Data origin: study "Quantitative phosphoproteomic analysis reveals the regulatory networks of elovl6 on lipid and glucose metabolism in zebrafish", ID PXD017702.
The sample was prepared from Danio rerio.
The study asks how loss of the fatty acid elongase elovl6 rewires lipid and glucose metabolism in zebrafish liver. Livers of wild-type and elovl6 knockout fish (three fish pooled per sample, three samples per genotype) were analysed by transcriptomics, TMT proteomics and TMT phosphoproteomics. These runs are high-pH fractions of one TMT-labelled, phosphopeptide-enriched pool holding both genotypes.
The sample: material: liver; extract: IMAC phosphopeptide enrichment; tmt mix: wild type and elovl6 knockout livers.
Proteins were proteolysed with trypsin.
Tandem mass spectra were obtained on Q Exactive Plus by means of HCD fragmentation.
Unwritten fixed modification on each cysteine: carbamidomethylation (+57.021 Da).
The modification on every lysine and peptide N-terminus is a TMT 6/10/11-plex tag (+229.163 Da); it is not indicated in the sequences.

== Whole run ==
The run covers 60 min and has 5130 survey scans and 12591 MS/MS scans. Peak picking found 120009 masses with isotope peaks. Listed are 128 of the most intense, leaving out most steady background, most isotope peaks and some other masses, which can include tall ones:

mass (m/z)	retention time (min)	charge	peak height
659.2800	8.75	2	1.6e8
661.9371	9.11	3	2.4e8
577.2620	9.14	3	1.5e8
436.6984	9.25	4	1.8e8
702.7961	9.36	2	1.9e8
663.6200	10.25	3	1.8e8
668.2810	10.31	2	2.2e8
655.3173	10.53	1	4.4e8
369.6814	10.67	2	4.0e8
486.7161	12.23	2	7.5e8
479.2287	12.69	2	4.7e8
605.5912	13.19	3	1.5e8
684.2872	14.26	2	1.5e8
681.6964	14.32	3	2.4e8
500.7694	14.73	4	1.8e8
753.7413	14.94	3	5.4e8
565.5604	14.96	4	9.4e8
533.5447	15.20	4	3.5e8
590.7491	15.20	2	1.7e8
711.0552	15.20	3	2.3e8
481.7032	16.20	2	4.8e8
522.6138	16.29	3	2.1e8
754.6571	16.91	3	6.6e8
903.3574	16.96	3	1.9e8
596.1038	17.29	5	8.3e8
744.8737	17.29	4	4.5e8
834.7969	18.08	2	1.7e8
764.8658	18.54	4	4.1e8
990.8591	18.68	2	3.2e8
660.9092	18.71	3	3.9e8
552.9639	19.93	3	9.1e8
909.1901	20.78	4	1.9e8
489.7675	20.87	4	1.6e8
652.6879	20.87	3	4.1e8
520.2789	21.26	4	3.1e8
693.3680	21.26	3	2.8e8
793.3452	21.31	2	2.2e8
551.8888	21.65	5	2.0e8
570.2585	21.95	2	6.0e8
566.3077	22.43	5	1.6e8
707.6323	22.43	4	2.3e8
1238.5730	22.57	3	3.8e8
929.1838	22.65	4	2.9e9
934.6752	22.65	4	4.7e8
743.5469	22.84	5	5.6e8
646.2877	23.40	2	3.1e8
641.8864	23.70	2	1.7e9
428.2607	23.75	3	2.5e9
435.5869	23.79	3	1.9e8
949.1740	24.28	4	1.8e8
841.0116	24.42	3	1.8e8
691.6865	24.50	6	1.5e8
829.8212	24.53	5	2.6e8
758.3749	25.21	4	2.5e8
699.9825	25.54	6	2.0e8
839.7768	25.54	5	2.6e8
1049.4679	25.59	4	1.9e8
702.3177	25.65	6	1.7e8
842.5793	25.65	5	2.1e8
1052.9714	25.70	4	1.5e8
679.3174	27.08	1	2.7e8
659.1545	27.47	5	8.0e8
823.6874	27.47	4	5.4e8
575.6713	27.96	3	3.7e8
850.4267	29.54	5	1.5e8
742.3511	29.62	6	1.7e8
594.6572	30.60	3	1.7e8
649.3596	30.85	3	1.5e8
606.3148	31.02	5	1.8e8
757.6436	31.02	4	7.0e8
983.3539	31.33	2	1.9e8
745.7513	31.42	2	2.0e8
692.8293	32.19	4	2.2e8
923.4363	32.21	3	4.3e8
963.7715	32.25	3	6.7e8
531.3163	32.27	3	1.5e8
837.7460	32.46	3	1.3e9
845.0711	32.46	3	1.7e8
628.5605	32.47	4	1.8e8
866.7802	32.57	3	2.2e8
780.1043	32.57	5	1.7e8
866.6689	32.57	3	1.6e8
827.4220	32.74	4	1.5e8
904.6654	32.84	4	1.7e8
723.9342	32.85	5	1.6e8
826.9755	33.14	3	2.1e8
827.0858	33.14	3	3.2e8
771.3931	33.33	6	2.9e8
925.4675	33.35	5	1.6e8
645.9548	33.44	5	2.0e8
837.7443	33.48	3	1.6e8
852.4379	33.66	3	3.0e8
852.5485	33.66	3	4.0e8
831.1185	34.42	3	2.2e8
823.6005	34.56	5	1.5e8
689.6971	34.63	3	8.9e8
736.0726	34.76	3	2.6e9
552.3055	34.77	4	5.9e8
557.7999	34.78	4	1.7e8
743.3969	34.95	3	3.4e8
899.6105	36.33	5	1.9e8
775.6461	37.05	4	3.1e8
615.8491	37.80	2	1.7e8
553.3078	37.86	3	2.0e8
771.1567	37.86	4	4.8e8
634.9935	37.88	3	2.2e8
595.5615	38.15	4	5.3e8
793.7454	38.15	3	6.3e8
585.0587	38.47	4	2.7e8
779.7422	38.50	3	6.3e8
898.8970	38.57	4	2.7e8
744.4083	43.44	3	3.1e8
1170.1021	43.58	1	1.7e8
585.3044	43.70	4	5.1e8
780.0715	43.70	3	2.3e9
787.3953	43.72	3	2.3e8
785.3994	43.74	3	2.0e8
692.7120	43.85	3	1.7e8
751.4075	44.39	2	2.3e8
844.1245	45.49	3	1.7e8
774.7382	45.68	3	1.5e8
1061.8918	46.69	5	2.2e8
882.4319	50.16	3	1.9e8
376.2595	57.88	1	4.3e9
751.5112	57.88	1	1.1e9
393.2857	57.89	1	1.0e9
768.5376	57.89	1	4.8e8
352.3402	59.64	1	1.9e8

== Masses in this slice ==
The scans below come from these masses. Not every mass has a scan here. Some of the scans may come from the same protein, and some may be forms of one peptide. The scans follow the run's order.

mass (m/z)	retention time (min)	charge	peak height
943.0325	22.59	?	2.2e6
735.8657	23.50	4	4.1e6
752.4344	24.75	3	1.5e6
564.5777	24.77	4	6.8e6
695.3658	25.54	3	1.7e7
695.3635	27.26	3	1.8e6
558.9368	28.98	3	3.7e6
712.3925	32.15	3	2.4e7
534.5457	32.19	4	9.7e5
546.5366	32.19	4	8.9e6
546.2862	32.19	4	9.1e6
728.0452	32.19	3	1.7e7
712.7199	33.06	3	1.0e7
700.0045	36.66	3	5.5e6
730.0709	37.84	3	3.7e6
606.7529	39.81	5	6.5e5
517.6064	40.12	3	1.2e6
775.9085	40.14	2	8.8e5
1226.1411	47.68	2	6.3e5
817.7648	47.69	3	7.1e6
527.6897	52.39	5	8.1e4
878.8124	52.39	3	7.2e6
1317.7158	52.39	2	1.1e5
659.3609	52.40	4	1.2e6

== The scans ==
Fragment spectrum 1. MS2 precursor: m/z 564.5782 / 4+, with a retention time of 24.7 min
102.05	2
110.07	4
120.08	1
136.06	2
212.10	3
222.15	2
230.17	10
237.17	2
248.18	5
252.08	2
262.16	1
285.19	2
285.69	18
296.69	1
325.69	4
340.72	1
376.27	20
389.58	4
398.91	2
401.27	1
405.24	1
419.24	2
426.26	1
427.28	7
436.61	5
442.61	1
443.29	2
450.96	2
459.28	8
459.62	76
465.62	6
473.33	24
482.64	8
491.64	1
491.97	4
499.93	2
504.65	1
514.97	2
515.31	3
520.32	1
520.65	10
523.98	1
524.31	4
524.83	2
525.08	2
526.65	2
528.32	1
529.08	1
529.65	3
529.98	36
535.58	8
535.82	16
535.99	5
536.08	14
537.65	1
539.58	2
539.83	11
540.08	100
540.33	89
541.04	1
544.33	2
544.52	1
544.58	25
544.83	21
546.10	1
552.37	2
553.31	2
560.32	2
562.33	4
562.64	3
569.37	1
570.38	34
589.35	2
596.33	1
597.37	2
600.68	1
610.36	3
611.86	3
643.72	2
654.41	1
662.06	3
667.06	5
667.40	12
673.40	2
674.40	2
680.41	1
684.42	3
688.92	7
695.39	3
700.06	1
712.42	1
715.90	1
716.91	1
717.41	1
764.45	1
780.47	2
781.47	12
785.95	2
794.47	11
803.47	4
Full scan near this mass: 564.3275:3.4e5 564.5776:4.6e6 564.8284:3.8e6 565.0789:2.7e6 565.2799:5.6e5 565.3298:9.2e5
Fragment ions: {"y1 +K": 376.27, "y2 +P": 473.33, "y2^2+": 237.17, "y3 +P": 570.38, "y3^2+": 285.69, "y4 +N": 684.42, "y5 +P": 781.47, "b2 +GR": 443.29, "b2^2+": 222.15, "b6^2+": 419.24, "b7^3+ +K": 398.91, "b8^2+ +L": 654.41, "b8^3+": 436.61, "b11^3+ +S[+79.9663]PN": 562.64, "y3-H2O": 552.37, "y4-NH3": 667.40, "y5-NH3": 764.45, "b2-NH3": 426.26, "b3-NH3^2+": 262.16, "b7-NH3^2+": 589.35, "b9-H3PO4^2+": 688.92, "b11-H3PO4^2+": 794.47, "parent-H3PO4^4+": 540.08, "parent-NH3^4+": 560.32, "imm. E": 102.05, "tag ion": 230.17, "parent-H3PO4^4+ isotope": 540.33}
Matches: {"GRPPAEKLS[+79.9663]PNPPK": "high, 99%"}

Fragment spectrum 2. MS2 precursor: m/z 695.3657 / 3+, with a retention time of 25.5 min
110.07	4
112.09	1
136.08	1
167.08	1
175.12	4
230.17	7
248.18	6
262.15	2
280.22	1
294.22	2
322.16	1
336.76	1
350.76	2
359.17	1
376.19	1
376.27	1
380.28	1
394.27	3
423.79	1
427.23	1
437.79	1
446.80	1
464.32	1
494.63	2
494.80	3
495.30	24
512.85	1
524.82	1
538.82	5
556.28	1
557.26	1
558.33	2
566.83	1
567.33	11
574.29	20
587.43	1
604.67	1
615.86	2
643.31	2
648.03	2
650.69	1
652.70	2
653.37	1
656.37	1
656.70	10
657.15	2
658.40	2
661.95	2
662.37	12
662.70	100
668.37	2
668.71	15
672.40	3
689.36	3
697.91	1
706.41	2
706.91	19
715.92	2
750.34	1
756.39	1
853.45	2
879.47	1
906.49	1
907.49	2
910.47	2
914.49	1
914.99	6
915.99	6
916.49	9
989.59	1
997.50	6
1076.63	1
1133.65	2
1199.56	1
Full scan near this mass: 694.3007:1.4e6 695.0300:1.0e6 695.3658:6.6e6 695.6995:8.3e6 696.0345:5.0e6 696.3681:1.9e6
Fragment ions: {"y1 +R": 175.12, "y2 +S": 262.15, "y3 +N": 376.19, "y5 +PT": 574.29, "b1 +K": 587.43, "b1^2+": 294.22, "b2^2+ +L": 350.76, "b3^2+ +S": 394.27, "b4^2+ +S": 437.79, "b5 +D": 989.59, "b5^2+": 495.30, "b6 +S": 1076.63, "b6^2+": 538.82, "b7 +G": 1133.65, "b7^2+": 567.33, "b8^2+ +P": 615.86, "b9^2+ +L": 672.40, "y3-NH3": 359.17, "y5-H2O": 556.28, "y5-NH3": 557.26, "y6-H3PO4": 643.31, "y6-H3PO4^2+": 322.16, "y7-H3PO4": 756.39, "y8-H3PO4": 853.45, "y8-H3PO4^2+": 427.23, "y9-H3PO4": 910.47, "y10-H3PO4": 997.50, "y12-H3PO4": 1199.56, "b7-H2O^2+": 558.33, "b10-H3PO4^2+": 706.91, "parent-H3PO4^3+": 662.70, "parent-H2O^3+": 689.36, "imm. R-NH3": 112.09, "tag ion": 230.17}
Matches: {"KLSSDSGPLS[+79.9663]PTNSR": "high, 99%"}

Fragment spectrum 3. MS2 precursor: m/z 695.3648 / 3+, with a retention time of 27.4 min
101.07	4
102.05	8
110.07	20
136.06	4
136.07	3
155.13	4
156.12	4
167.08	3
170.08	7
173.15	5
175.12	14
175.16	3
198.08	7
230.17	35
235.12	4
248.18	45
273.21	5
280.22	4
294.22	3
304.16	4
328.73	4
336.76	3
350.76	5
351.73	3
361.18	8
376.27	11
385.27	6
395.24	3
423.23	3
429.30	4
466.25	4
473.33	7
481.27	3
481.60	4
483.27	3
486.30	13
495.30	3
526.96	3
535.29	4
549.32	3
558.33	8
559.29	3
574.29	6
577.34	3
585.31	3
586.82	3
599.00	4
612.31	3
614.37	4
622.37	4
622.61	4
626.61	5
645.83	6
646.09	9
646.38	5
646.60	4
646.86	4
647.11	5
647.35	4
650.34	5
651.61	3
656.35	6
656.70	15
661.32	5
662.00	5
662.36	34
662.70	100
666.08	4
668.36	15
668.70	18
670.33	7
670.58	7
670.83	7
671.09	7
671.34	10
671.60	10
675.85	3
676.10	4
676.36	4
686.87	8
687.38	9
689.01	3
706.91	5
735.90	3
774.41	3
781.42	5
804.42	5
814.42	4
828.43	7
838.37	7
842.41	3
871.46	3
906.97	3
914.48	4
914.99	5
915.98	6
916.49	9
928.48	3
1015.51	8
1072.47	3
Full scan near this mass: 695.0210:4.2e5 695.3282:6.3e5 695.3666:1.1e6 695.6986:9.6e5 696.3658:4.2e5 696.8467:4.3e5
Same precursor as scan 2, but 2 min later. A modification may sit on another residue here, which would move the fragments between the two sites. The peaks in common include scan 2's b1^2+, b2^2+, y1 and y5.
Fragment ions: {"y1 +R": 175.12, "y5": 574.29, "y6 +S": 661.32, "y7 +L": 774.41, "y8 +P": 871.46, "y9 +G": 928.48, "y10 +S": 1015.51, "b1^2+ +K": 294.22, "b2^2+ +L": 350.76, "b5^2+ +S[+79.9663]SD": 535.29, "b11^2+": 804.42, "b3-H3PO4^2+": 385.27, "b5-H3PO4^2+": 486.30, "b7-H3PO4^2+": 558.33, "b10-H3PO4^2+": 706.91, "parent-H3PO4^3+": 662.70, "tag ion": 230.17}
Matches: {"KLS[+79.9663]SDSGPLSPTNSR": "fairly high, 90%", "KLSS[+79.9663]DSGPLSPTNSR": "very low, 10%"}

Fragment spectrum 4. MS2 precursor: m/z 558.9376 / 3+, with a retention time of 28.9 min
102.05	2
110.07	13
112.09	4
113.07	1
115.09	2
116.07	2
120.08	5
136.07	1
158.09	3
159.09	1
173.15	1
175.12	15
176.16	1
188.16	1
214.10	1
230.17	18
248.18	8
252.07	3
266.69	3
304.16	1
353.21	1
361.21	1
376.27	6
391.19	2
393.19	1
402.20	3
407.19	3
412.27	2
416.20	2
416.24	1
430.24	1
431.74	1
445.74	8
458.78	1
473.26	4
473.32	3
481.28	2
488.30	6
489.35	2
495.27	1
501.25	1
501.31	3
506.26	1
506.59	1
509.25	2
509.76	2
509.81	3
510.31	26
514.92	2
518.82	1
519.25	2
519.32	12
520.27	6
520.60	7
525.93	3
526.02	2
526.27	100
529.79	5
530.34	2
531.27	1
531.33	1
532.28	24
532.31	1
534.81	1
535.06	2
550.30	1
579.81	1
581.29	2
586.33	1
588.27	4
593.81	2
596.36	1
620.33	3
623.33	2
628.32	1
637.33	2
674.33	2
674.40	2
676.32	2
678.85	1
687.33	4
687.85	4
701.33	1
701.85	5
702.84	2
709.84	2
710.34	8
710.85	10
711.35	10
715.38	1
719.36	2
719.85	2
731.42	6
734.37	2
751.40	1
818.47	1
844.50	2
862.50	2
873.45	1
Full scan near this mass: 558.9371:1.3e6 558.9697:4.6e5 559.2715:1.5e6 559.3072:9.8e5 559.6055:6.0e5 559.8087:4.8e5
Fragment ions: {"y1 +R": 175.12, "y2 +E": 304.16, "y3 +S": 391.19, "y4 +Q": 519.25, "b1 +W": 416.24, "b2 +G": 473.26, "b3 +F": 620.33, "b4 +N": 734.37, "b5^2+ +R": 445.74, "b6^2+ +V": 495.27, "y1-NH3": 158.09, "y5-H3PO4": 588.27, "y6-H3PO4": 687.33, "y10-H3PO4^2+": 581.29, "b5-NH3": 873.45, "b7-H3PO4^2+": 529.79, "b8-H3PO4^2+": 593.81, "b9-H3PO4^2+": 637.33, "b10-H3PO4^2+": 701.85, "parent-H3PO4^3+": 526.27, "imm. E": 102.05, "imm. R-NH3": 112.09, "imm. F": 120.08, "imm. W": 159.09, "tag ion": 230.17}
Matches: {"WGFNRVS[+79.9663]QSER": "high, 99%"}

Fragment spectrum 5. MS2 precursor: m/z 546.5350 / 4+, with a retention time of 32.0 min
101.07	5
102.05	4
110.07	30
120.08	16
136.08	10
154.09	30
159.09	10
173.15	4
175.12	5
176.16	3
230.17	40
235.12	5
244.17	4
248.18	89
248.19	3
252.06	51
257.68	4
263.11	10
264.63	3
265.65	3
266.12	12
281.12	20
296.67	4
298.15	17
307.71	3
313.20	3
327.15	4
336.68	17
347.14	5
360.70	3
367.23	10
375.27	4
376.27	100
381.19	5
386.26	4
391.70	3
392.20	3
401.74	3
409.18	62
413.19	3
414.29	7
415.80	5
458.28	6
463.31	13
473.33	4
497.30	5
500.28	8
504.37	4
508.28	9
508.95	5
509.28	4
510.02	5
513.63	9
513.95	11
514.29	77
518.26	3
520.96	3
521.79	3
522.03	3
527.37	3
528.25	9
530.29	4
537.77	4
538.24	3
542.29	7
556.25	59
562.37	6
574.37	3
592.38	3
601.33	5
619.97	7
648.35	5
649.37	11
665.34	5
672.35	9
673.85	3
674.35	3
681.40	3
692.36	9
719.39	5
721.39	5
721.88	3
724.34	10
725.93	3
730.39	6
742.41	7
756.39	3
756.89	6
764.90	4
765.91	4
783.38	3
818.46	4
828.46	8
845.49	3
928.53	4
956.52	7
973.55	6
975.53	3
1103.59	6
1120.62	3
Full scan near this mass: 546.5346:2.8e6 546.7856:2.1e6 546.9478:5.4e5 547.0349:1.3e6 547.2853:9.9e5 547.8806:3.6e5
Fragment ions: {"y1 +K": 376.27, "y2 +S": 463.31, "y3 +V": 562.37, "b1 +H": 367.23, "b2 +Y": 530.29, "b2^2+": 265.65, "b3 +A": 601.33, "y10-H3PO4^2+": 649.37, "y11-H3PO4^2+": 742.41, "parent-H3PO4^4+": 521.79, "imm. E": 102.05, "imm. H": 110.07, "imm. Y": 136.08, "imm. W": 159.09, "tag ion": 230.17}
Matches: {"HYAWGS[+79.9663]NELRPVSK selected as M+1": "high, 98%"}

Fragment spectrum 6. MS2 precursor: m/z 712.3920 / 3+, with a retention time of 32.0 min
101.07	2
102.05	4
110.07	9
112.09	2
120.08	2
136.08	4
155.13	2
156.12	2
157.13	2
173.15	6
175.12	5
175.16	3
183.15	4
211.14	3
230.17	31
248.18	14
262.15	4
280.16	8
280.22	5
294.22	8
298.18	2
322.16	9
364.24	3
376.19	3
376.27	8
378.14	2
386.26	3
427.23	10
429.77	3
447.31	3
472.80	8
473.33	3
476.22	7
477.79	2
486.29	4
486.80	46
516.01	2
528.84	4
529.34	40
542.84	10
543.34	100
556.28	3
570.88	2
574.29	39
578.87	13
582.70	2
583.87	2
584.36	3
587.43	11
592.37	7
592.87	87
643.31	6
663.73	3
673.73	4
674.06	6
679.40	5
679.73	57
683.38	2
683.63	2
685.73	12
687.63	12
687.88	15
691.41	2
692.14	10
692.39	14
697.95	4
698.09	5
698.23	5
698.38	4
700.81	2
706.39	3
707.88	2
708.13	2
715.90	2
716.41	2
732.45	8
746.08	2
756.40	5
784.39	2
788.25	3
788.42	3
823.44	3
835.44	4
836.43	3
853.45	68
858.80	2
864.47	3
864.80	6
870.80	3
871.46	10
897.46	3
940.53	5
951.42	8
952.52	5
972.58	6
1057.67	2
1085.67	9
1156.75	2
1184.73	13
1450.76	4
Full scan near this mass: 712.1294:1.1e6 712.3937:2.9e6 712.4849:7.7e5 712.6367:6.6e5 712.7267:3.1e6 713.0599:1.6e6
Fragment ions: {"y1 +R": 175.12, "y2 +S": 262.15, "y3 +N": 376.19, "y5 +PT": 574.29, "y8 +PLS[+79.9663]": 951.42, "y8^2+": 476.22, "b1 +K": 587.43, "b1^2+": 294.22, "b3^2+ +PS": 386.26, "b4^2+ +S": 429.77, "b5 +N": 972.58, "b5^2+": 486.80, "b6 +L": 1085.67, "b6^2+": 543.34, "b7 +V": 1184.73, "b7^2+": 592.87, "b9^2+ +PL": 697.95, "y5-H2O": 556.28, "y6-H3PO4": 643.31, "y6-H3PO4^2+": 322.16, "y7-H3PO4": 756.40, "y8-H3PO4": 853.45, "y8-H3PO4^2+": 427.23, "y9-H3PO4": 952.52, "y14-H3PO4": 1450.76, "b5-H2O^2+": 477.79, "b7-H2O^2+": 583.87, "b7-NH3^2+": 584.36, "b10-H3PO4^2+": 732.45, "a6": 1057.67, "a7": 1156.75, "parent-H3PO4^3+": 679.73, "parent-H2O^3+": 706.39, "int(PL-CO)": 183.15, "int(PL)": 211.14, "int(PLS[+79.9663])": 378.14, "imm. R-NH3": 112.09, "tag ion": 230.17}
Matches: {"KPSSNLVPLS[+79.9663]PTNSR": "high, 99%"}

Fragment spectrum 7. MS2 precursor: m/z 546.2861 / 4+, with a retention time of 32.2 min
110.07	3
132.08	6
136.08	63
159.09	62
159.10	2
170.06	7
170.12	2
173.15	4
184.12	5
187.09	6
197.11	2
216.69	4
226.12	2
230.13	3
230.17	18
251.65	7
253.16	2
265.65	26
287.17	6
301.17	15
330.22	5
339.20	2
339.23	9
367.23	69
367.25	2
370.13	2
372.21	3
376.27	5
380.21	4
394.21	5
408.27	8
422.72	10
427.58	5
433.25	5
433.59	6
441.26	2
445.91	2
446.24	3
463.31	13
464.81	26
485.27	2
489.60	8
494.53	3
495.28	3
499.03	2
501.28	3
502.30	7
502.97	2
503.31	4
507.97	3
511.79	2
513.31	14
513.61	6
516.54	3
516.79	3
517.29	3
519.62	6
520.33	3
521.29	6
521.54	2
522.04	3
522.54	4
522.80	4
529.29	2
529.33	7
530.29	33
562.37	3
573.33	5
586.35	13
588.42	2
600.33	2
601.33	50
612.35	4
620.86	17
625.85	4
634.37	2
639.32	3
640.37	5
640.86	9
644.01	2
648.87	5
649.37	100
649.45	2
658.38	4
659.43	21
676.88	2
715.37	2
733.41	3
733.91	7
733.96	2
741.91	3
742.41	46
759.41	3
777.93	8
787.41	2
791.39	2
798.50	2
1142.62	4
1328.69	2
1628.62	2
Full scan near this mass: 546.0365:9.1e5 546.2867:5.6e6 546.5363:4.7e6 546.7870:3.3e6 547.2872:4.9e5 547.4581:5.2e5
Fragment ions: {"y1 +K": 376.27, "y2 +S": 463.31, "y3 +V": 562.37, "y4 +P": 659.43, "y4^2+": 330.22, "y5^2+ +R": 408.27, "y6^2+ +L": 464.81, "y7^2+ +E": 529.33, "y8^2+ +N": 586.35, "y11^2+ +WGS[+79.9663]": 791.39, "b1 +H": 367.23, "b1^2+": 184.12, "b2 +Y": 530.29, "b2^2+": 265.65, "b3 +A": 601.33, "b3^2+": 301.17, "b4 +W": 787.41, "b4^2+": 394.21, "b5^2+ +G": 422.72, "y5-NH3": 798.50, "y7-H2O^2+": 520.33, "y9-H3PO4^2+": 620.86, "y10-H3PO4^2+": 649.37, "y11-H3PO4^2+": 742.41, "y12-H3PO4^2+": 777.93, "a1": 339.23, "a2": 502.30, "a3": 573.33, "a4": 759.41, "imm. H": 110.07, "imm. Y": 136.08, "imm. W": 159.09, "tag ion": 230.17}
Matches: {"HYAWGS[+79.9663]NELRPVSK": "high, 99%"}

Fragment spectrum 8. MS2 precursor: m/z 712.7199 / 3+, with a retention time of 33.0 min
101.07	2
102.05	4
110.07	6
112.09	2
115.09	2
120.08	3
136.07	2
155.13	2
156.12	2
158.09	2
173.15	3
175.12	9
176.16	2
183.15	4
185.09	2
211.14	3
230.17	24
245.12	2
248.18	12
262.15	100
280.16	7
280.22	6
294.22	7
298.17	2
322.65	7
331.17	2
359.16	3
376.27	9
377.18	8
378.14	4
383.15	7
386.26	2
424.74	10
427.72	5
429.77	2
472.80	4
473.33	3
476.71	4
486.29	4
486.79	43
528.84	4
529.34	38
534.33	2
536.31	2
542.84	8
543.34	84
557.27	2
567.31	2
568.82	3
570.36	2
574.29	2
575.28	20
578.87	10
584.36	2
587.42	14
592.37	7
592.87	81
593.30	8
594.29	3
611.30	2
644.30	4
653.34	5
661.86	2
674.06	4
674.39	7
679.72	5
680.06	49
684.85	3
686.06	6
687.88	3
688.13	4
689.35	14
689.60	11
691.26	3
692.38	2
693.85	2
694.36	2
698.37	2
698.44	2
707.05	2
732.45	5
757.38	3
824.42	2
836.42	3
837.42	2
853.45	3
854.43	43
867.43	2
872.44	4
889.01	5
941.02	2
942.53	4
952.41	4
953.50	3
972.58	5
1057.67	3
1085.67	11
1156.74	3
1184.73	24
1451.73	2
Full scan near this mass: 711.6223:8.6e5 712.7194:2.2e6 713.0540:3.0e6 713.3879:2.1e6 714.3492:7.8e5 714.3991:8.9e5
Relative to scan 6, this peptide measures about 0.98 Da heavier. Shared peaks include scan 6's b5, b5^2+, b6, b6^2+, b7, b7^2+, y1 and y2. Shifted by that mass, divided by the ion's charge: scan 6's y3 to 377.18, y5 to 575.28, y8 to 952.41, y8^2+ to 476.71.
Fragment ions: {"y1 +R": 175.12, "y2 +S": 262.15, "y3 +N[+0.9840]": 377.18, "y5 +PT": 575.28, "y8 +PLS[+79.9663]": 952.41, "y8^2+": 476.71, "b1 +K": 587.42, "b1^2+": 294.22, "b3^2+ +PS": 386.26, "b4^2+ +S": 429.77, "b5 +N": 972.58, "b5^2+": 486.79, "b6 +L": 1085.67, "b6^2+": 543.34, "b7 +V": 1184.73, "b7^2+": 592.87, "y1-NH3": 158.09, "y2-NH3": 245.12, "y3-H2O": 359.16, "y5-H2O": 557.27, "y6-H3PO4": 644.30, "y6-H3PO4^2+": 322.65, "y7-H3PO4": 757.38, "y8-H3PO4": 854.43, "y8-H3PO4^2+": 427.72, "y9-H3PO4": 953.50, "y14-H3PO4": 1451.73, "b6-H2O^2+": 534.33, "b7-NH3^2+": 584.36, "b10-H3PO4^2+": 732.45, "b13-H3PO4^2+": 889.01, "a6": 1057.67, "a7": 1156.74, "parent-H3PO4^3+": 680.06, "parent-NH3^3+": 707.05, "int(PL-CO)": 183.15, "int(PS)": 185.09, "int(PL)": 211.14, "int(PLS[+79.9663])": 378.14, "int(PLS[+79.9663]PTN[+0.9840])": 691.26, "imm. R-NH3": 112.09, "tag ion": 230.17}
Matches: {"KPSSNLVPLS[+79.9663]PTN[+0.9840]SR": "fairly high, 90%"}

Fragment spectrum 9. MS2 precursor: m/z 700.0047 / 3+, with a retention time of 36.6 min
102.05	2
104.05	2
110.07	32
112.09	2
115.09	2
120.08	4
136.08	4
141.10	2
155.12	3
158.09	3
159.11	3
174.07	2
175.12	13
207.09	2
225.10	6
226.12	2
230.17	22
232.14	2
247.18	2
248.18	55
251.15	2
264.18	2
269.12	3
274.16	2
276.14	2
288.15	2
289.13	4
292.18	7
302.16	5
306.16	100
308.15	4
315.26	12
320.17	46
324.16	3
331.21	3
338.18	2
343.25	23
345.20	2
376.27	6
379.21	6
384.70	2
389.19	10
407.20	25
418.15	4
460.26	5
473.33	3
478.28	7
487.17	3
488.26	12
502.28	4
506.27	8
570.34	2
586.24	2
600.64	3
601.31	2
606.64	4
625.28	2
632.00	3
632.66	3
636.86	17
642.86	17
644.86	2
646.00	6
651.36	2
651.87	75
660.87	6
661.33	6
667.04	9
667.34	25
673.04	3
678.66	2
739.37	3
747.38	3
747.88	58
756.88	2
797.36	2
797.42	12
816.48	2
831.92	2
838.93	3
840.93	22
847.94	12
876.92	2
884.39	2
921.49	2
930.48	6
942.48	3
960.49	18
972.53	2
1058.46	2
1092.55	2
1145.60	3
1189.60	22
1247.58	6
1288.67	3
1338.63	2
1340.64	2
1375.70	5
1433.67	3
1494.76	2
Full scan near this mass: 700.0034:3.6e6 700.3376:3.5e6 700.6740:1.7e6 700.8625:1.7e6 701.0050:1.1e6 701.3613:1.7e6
Fragment ions: {"y1 +R": 175.12, "y2 +M": 306.16, "y5 +FGD": 625.28, "y7 +TA": 797.36, "y8 +S": 884.39, "y1-NH3": 158.09, "y2-H2O": 288.15, "y2-NH3": 289.13, "y12-H2O": 1247.58, "y14-H3PO4": 1433.67, "b8-H3PO4^2+": 502.28, "b15-H3PO4^2+": 847.94, "parent-H3PO4^3+": 667.34, "int(PGN)": 269.12, "int(LHS[+79.9663])": 418.15, "imm. M": 104.05, "imm. H": 110.07, "imm. R-NH3": 112.09, "imm. F": 120.08, "tag ion": 230.17}
Matches: {"SLHS[+79.9663]VPGNLSTAFGDMR": "fairly high, 95%"}

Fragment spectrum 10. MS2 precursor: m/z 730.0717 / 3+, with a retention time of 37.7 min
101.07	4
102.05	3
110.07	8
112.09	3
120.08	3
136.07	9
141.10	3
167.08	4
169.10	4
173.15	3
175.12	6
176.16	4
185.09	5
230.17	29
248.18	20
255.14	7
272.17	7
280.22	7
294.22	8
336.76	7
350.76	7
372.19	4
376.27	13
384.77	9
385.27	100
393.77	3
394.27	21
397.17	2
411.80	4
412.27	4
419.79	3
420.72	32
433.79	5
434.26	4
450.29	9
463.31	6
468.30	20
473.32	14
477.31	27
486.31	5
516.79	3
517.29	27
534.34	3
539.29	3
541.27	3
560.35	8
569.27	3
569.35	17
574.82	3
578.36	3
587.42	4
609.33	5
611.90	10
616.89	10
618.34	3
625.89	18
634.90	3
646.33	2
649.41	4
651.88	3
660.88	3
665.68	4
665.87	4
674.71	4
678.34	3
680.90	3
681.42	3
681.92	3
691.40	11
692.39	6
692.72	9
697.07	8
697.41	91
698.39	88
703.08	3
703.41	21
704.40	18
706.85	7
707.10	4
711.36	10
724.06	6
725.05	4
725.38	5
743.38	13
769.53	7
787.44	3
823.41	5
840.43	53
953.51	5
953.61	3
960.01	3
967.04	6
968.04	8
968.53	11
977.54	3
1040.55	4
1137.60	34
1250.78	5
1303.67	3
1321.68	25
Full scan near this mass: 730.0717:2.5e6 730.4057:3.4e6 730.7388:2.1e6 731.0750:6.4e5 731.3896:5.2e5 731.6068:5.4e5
Fragment ions: {"y1 +R": 175.12, "y2 +P": 272.17, "y5 +TCI": 646.33, "y6 +P": 743.38, "y6^2+": 372.19, "y7 +P": 840.43, "y7^2+": 420.72, "y8 +L": 953.51, "y9 +S": 1040.55, "y10 +P": 1137.60, "y12 +PS": 1321.68, "b1 +K": 587.42, "b1^2+": 294.22, "b2^2+ +L": 350.76, "b3^2+ +S[+79.9663]": 434.26, "b6^2+ +PSP": 574.82, "b7^2+ +S": 618.34, "y2-NH3": 255.14, "y6-H2O": 725.38, "y7-NH3": 823.41, "y12-H2O": 1303.67, "b3-H3PO4": 769.53, "b3-H3PO4^2+": 385.27, "b4-H3PO4^2+": 433.79, "b5-H3PO4": 953.61, "b5-H3PO4^2+": 477.31, "b5-H2O^2+": 517.29, "b7-H3PO4^2+": 569.35, "b7-H2O^2+": 609.33, "b8-H3PO4": 1250.78, "b8-H3PO4^2+": 625.89, "b8-H2O^2+": 665.87, "parent-H3PO4^3+": 697.41, "parent-H2O^3+": 724.06, "int(PS-H2O)": 167.08, "int(PS)": 185.09, "int(PPTCI)": 569.27, "imm. R-NH3": 112.09, "tag ion": 230.17}
Matches: {"KLS[+79.9663]PSPSLPPTCIPR": "high, 99%"}

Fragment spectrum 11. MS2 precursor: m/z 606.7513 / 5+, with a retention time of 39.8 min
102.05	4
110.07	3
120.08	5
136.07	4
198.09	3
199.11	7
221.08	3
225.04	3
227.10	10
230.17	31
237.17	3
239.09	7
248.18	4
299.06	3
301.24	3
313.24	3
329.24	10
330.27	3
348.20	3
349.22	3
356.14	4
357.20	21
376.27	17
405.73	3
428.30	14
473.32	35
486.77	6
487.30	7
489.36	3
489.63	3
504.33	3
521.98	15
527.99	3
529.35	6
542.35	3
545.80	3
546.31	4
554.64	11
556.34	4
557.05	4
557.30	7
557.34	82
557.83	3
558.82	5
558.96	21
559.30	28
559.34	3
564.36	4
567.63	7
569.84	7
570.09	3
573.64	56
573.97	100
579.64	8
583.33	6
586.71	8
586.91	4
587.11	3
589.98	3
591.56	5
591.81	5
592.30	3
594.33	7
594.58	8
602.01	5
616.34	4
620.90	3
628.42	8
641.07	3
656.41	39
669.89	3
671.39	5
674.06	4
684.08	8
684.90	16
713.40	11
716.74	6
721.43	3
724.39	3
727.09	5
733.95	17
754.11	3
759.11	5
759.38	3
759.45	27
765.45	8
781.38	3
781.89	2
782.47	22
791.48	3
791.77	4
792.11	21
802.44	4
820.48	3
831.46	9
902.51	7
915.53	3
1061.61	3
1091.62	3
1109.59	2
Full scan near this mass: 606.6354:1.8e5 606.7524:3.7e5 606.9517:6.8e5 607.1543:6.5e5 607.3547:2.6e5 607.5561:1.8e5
Fragment ions: {"y1 +K": 376.27, "y2 +P": 473.32, "y2^2+": 237.17, "y7^2+": 669.89, "y10^2+ +PPE": 831.46, "y10^3+": 554.64, "y12^3+ +EK": 716.74, "y14^3+ +PE": 792.11, "b1 +V": 329.24, "b2 +V": 428.30, "b3 +E": 557.34, "b4 +V": 656.41, "b8^2+": 684.90, "b13^3+": 721.43, "y3-H3PO4": 542.35, "y4-H3PO4": 671.39, "y6-H3PO4^2+": 564.36, "y7-H3PO4^2+": 620.90, "y9-H3PO4^2+": 733.95, "y10-H3PO4^2+": 782.47, "a1": 301.24, "a3": 529.35, "a4": 628.42, "int(PEE)": 356.14, "int(EEK)": 616.34, "int(PEEK)": 713.40, "imm. E": 102.05, "tag ion": 230.17}
Matches: {"VVEVPEEKPPEIKVES[+79.9663]PK": "high, 99%"}

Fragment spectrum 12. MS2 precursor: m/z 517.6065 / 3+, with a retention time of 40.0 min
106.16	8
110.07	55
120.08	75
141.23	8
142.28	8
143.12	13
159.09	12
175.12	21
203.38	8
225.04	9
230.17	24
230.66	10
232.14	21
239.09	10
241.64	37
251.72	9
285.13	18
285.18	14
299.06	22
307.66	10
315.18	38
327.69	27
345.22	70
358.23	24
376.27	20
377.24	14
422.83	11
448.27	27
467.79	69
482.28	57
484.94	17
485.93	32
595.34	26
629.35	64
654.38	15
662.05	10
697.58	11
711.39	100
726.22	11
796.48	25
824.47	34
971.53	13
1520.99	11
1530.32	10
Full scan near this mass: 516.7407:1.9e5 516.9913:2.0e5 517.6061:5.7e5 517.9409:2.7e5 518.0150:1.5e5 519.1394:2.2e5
Fragment ions: {"y1 +R": 175.12, "y2 +G": 232.14, "y3 +I": 345.22, "y4 +H": 482.28, "y4^2+": 241.64, "y5 +F": 629.35, "y5^2+": 315.18, "b1 +Q": 358.23, "b5-H3PO4": 654.38, "b6-H3PO4": 711.39, "b7-H3PO4": 824.47, "parent-H3PO4^3+": 484.94, "int(FH)": 285.13, "imm. H": 110.07, "imm. F": 120.08, "tag ion": 230.17}
Matches: {"QLS[+79.9663]GGGIFHIGR": "high, 99%"}

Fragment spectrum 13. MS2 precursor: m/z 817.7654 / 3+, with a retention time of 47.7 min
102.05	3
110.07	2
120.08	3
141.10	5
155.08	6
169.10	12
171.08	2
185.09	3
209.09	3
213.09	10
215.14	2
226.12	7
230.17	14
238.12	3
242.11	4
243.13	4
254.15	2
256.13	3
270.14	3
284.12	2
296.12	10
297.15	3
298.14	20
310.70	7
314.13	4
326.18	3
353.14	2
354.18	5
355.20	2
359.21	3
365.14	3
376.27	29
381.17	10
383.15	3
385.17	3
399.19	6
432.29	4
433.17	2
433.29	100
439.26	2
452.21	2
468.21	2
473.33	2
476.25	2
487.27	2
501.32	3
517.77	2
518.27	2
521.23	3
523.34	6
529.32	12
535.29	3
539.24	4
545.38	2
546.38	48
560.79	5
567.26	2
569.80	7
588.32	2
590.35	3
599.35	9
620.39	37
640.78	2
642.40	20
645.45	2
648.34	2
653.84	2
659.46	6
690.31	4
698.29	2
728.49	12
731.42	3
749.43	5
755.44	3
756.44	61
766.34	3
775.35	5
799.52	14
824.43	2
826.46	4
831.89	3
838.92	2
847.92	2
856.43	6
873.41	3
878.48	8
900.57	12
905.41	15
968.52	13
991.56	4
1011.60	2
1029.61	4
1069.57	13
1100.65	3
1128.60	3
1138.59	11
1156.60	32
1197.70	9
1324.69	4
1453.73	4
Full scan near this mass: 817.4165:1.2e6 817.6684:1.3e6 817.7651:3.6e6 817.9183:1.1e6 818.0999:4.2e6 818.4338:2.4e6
Fragment ions: {"y1 +K": 376.27, "y2 +G": 433.29, "y3 +L": 546.38, "y4 +L": 659.46, "y5 +S[+79.9663]": 826.46, "y10^2+": 648.34, "b1 +E": 359.21, "b3 +GL": 529.32, "b4 +L": 642.40, "b5 +N": 756.44, "b7 +PD": 968.52, "b8 +T": 1069.57, "b9 +S": 1156.60, "b11 +PA": 1324.69, "b12 +E": 1453.73, "y5-H3PO4": 728.49, "y6-H3PO4": 799.52, "y7-H3PO4": 900.57, "y8-H3PO4": 1029.61, "y9-H3PO4": 1100.65, "y10-H3PO4": 1197.70, "y10-H3PO4^2+": 599.35, "b9-H2O": 1138.59, "a3": 501.32, "a9": 1128.60, "int(PA-CO)": 141.10, "int(PA)": 169.10, "int(SP)": 185.09, "int(PD)": 213.09, "int(SPA-H2O)": 238.12, "int(SPA)": 256.13, "int(PDT-H2O)": 296.12, "int(PAE)": 298.14, "int(PDT)": 314.13, "int(SPAE)": 385.17, "int(PAET)": 399.19, "imm. E": 102.05, "tag ion": 230.17}
Matches: {"EGLLNPDTSPAETAS[+79.9663]LLGK": "high, 99%"}

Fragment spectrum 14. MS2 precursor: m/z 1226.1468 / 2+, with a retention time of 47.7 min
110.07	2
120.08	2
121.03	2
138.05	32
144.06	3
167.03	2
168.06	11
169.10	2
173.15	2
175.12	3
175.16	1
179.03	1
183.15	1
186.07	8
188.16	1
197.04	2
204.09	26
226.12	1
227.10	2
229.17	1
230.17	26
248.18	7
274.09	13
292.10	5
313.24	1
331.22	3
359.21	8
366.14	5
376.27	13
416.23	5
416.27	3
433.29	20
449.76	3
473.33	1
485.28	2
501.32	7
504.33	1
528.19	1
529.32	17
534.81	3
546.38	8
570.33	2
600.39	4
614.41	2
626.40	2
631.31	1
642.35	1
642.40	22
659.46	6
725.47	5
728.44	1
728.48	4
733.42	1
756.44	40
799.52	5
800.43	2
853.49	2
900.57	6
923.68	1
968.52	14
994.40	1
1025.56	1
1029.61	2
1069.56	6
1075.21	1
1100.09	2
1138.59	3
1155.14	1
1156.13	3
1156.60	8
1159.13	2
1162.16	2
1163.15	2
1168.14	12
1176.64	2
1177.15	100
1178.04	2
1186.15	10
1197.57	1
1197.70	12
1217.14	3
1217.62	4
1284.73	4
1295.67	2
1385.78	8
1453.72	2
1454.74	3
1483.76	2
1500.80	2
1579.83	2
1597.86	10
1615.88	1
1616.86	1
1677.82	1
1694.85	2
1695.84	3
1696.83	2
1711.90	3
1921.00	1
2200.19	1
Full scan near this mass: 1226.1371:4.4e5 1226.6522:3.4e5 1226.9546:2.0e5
The same neutral mass as scan 13, at another charge and at about the same time. The peaks in common include scan 13's b7, b8, b9, b12, y1, y2, y3 and y4.
Fragment ions: {"y1 +K": 376.27, "y2 +G": 433.29, "y3 +L": 546.38, "y4 +L": 659.46, "y10": 1295.67, "y12 +TS": 1483.76, "y14 +PD": 1695.84, "b1 +E": 359.21, "b2 +G": 416.23, "b3 +L": 529.32, "b4 +L": 642.40, "b5 +N": 756.44, "b6 +P": 853.49, "b7 +D": 968.52, "b8 +T": 1069.56, "b9 +S": 1156.60, "b12 +PAE": 1453.72, "y2-NH3": 416.27, "y5-H3PO4": 728.48, "y6-H3PO4": 799.52, "y7-H3PO4": 900.57, "y8-H3PO4": 1029.61, "y10-H3PO4": 1197.70, "y11-H3PO4": 1284.73, "y12-H3PO4": 1385.78, "y13-H3PO4": 1500.80, "y14-H3PO4": 1597.86, "y14-H2O": 1677.82, "y15-H3PO4": 1711.90, "b9-H2O": 1138.59, "b15-H3PO4": 1694.85, "b17-H3PO4": 1921.00, "a1": 331.22, "a3": 501.32, "a4": 614.41, "parent-H3PO4^2+": 1177.15, "parent-H2O^2+": 1217.14, "parent-NH3^2+": 1217.62, "int(PA)": 169.10, "tag ion": 230.17}
Matches: {"EGLLNPDTSPAETAS[+79.9663]LLGK": "high, 98%"}

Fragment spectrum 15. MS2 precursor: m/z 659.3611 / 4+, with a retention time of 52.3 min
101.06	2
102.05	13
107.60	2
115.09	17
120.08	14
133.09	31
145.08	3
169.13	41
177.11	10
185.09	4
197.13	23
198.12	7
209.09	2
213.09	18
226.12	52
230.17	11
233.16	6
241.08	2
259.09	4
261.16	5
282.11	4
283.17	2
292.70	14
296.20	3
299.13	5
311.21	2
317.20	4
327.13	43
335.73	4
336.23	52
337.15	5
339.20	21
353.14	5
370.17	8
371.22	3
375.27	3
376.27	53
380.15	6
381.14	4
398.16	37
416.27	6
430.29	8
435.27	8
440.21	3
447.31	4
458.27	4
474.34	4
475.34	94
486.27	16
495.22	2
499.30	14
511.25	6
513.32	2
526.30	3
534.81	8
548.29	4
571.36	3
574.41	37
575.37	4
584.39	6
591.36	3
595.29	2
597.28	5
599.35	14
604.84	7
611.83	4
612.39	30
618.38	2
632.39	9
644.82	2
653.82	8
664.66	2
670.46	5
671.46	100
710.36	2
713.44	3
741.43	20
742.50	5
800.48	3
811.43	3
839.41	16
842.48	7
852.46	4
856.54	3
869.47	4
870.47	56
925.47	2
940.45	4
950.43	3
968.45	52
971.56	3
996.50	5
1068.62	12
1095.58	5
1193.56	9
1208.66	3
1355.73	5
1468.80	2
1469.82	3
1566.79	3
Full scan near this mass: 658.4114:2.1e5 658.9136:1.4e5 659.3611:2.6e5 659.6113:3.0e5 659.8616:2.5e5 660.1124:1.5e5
Fragment ions: {"y1 +K": 376.27, "y2 +V": 475.34, "y3 +V": 574.41, "y4 +P": 671.46, "y4^2+": 336.23, "y5 +A": 742.50, "y6 +N": 856.54, "y7 +D": 971.56, "y8 +P": 1068.62, "y8^2+": 534.81, "y9^2+ +I": 591.36, "b1 +S": 317.20, "b2 +I": 430.29, "b3 +S[+79.9663]": 597.28, "b4 +I": 710.36, "b5 +E": 839.41, "b6 +E": 968.45, "b8 +PQ": 1193.56, "b11 +LFI": 1566.79, "y8-NH3^2+": 526.30, "b3-H3PO4": 499.30, "b4-H3PO4": 612.39, "b5-H3PO4": 741.43, "b6-H3PO4": 870.47, "b6-H2O": 950.43, "b8-H3PO4": 1095.58, "b9-H3PO4": 1208.66, "b10-H3PO4": 1355.73, "a6": 940.45, "int(PV-CO)": 169.13, "int(PD-CO)": 185.09, "int(PV)": 197.13, "int(PQ-CO)": 198.12, "int(PD)": 213.09, "int(PQ)": 226.12, "int(LF-CO)": 233.16, "int(EE-H2O)": 241.08, "int(EE)": 259.09, "int(LF)": 261.16, "int(PVV)": 296.20, "int(PDN)": 327.13, "int(PQL)": 339.20, "int(PDNA)": 398.16, "int(IPDN)": 440.21, "int(PQLF)": 486.27, "int(PDNAP)": 495.22, "int(PQLFI)": 599.35, "imm. E": 102.05, "imm. F": 120.08, "tag ion": 230.17}
Matches: {"SIS[+79.9663]IEEPQLFIPDNAPVVK": "high, 99%"}

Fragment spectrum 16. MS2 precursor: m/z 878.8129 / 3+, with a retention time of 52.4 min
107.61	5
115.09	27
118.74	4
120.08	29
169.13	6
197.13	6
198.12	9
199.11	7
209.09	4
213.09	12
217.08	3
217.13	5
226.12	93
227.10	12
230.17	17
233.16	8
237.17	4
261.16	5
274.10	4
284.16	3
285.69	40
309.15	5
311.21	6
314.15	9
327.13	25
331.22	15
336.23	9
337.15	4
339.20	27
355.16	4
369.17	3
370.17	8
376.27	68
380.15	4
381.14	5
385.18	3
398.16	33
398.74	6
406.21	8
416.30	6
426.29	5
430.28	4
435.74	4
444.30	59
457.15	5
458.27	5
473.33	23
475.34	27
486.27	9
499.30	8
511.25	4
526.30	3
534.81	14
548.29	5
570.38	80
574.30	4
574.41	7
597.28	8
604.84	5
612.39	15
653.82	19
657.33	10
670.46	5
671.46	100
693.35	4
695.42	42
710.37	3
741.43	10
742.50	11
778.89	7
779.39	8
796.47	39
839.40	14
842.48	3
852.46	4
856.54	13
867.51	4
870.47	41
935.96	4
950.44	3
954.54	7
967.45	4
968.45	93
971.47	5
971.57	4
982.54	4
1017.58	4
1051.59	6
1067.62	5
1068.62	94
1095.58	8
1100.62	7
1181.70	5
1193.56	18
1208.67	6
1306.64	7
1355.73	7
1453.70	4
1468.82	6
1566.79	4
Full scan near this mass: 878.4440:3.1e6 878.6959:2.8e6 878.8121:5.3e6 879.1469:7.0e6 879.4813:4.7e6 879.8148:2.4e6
The same neutral mass as scan 15, in a different charge state and at about the same time. Shared peaks include that scan's y3, y4, y4^2+, y5, y6, y7, y8 and y8^2+.
Fragment ions: {"y1 +K": 376.27, "y2 +V": 475.34, "y3 +V": 574.41, "y4 +P": 671.46, "y4^2+": 336.23, "y5 +A": 742.50, "y6 +N": 856.54, "y7 +D": 971.57, "y8 +P": 1068.62, "y8^2+": 534.81, "y9 +I": 1181.70, "b2 +SI": 430.28, "b3 +S[+79.9663]": 597.28, "b4 +I": 710.37, "b5 +E": 839.40, "b6 +E": 968.45, "b8 +PQ": 1193.56, "b9 +L": 1306.64, "b10 +F": 1453.70, "b11 +I": 1566.79, "y7-NH3": 954.54, "y8-NH3": 1051.59, "y8-NH3^2+": 526.30, "b3-H3PO4": 499.30, "b4-H3PO4": 612.39, "b5-H3PO4": 741.43, "b6-H3PO4": 870.47, "b6-H2O": 950.44, "b8-H3PO4": 1095.58, "b9-H3PO4": 1208.67, "b10-H3PO4": 1355.73, "b11-H3PO4": 1468.82, "int(PV-CO)": 169.13, "int(PV)": 197.13, "int(PQ-CO)": 198.12, "int(EP-CO)": 199.11, "int(EP-H2O)": 209.09, "int(PD)": 213.09, "int(PQ)": 226.12, "int(EP)": 227.10, "int(LF-CO)": 233.16, "int(LF)": 261.16, "int(PDN)": 327.13, "int(EPQ-H2O)": 337.15, "int(PQL)": 339.20, "int(EPQ)": 355.16, "int(PDNA)": 398.16, "int(PQLF)": 486.27, "imm. F": 120.08, "tag ion": 230.17}
Matches: {"SIS[+79.9663]IEEPQLFIPDNAPVVK": "high, 98%"}

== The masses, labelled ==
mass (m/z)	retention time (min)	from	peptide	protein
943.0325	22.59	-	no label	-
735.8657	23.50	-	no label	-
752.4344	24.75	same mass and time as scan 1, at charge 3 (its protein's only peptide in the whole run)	GRPPAEKLS[+79.9663]PNPPK	smarca2 (rests on one peptide)
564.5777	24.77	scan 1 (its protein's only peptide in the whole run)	GRPPAEKLS[+79.9663]PNPPK	smarca2 (rests on one peptide)
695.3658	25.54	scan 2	KLSSDSGPLS[+79.9663]PTNSR	phf3
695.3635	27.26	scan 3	KLS[+79.9663]SDSGPLSPTNSR (site uncertain)	phf3
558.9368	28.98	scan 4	WGFNRVS[+79.9663]QSER	si:dkey-91m11.5
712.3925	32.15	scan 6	KPSSNLVPLS[+79.9663]PTNSR	phf3
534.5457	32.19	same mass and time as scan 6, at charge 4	KPSSNLVPLS[+79.9663]PTNSR	phf3
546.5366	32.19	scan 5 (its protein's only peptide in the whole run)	HYAWGS[+79.9663]NELRPVSK selected as M+1	man1a1 (rests on one peptide)
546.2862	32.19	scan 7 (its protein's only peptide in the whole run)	HYAWGS[+79.9663]NELRPVSK	man1a1 (rests on one peptide)
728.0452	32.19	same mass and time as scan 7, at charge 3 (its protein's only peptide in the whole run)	HYAWGS[+79.9663]NELRPVSK	man1a1 (rests on one peptide)
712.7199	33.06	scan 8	KPSSNLVPLS[+79.9663]PTN[+0.9840]SR	phf3
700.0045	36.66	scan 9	SLHS[+79.9663]VPGNLSTAFGDMR	si:dkey-91m11.5
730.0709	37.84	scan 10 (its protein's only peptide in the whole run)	KLS[+79.9663]PSPSLPPTCIPR	pde4cb (rests on one peptide)
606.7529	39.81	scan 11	VVEVPEEKPPEIKVES[+79.9663]PK	phf3
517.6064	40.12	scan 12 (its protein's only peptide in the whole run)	QLS[+79.9663]GGGIFHIGR	clcn7 (rests on one peptide)
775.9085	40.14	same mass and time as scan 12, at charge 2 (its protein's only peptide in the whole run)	QLS[+79.9663]GGGIFHIGR	clcn7 (rests on one peptide)
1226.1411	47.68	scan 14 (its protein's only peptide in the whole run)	EGLLNPDTSPAETAS[+79.9663]LLGK	sidt2 (rests on one peptide)
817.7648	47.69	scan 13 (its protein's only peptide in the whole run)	EGLLNPDTSPAETAS[+79.9663]LLGK	sidt2 (rests on one peptide)
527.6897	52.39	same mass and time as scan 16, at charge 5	SIS[+79.9663]IEEPQLFIPDNAPVVK	phf3
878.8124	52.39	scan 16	SIS[+79.9663]IEEPQLFIPDNAPVVK	phf3
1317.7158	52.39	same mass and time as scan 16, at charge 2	SIS[+79.9663]IEEPQLFIPDNAPVVK	phf3
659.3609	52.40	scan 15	SIS[+79.9663]IEEPQLFIPDNAPVVK	phf3

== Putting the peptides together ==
- Scans 2, 3, 6, 8, 11, 15 and 16: 4 peptides of PHD finger protein 3 isoform X1 (phf3, A0AC58H2V9). These scans cover residues 540-569, 651-669 and 975-992 of its 1755 residues.
- Scans 4 and 9: 2 peptides of PH_BCR_vertebrate and RhoGAP_Bcr domain-containing protein isoform X1 (si:dkey-91m11.5, A0AC58G7I7). These scans cover residues 75-85 and 253-269 of its 1291 residues.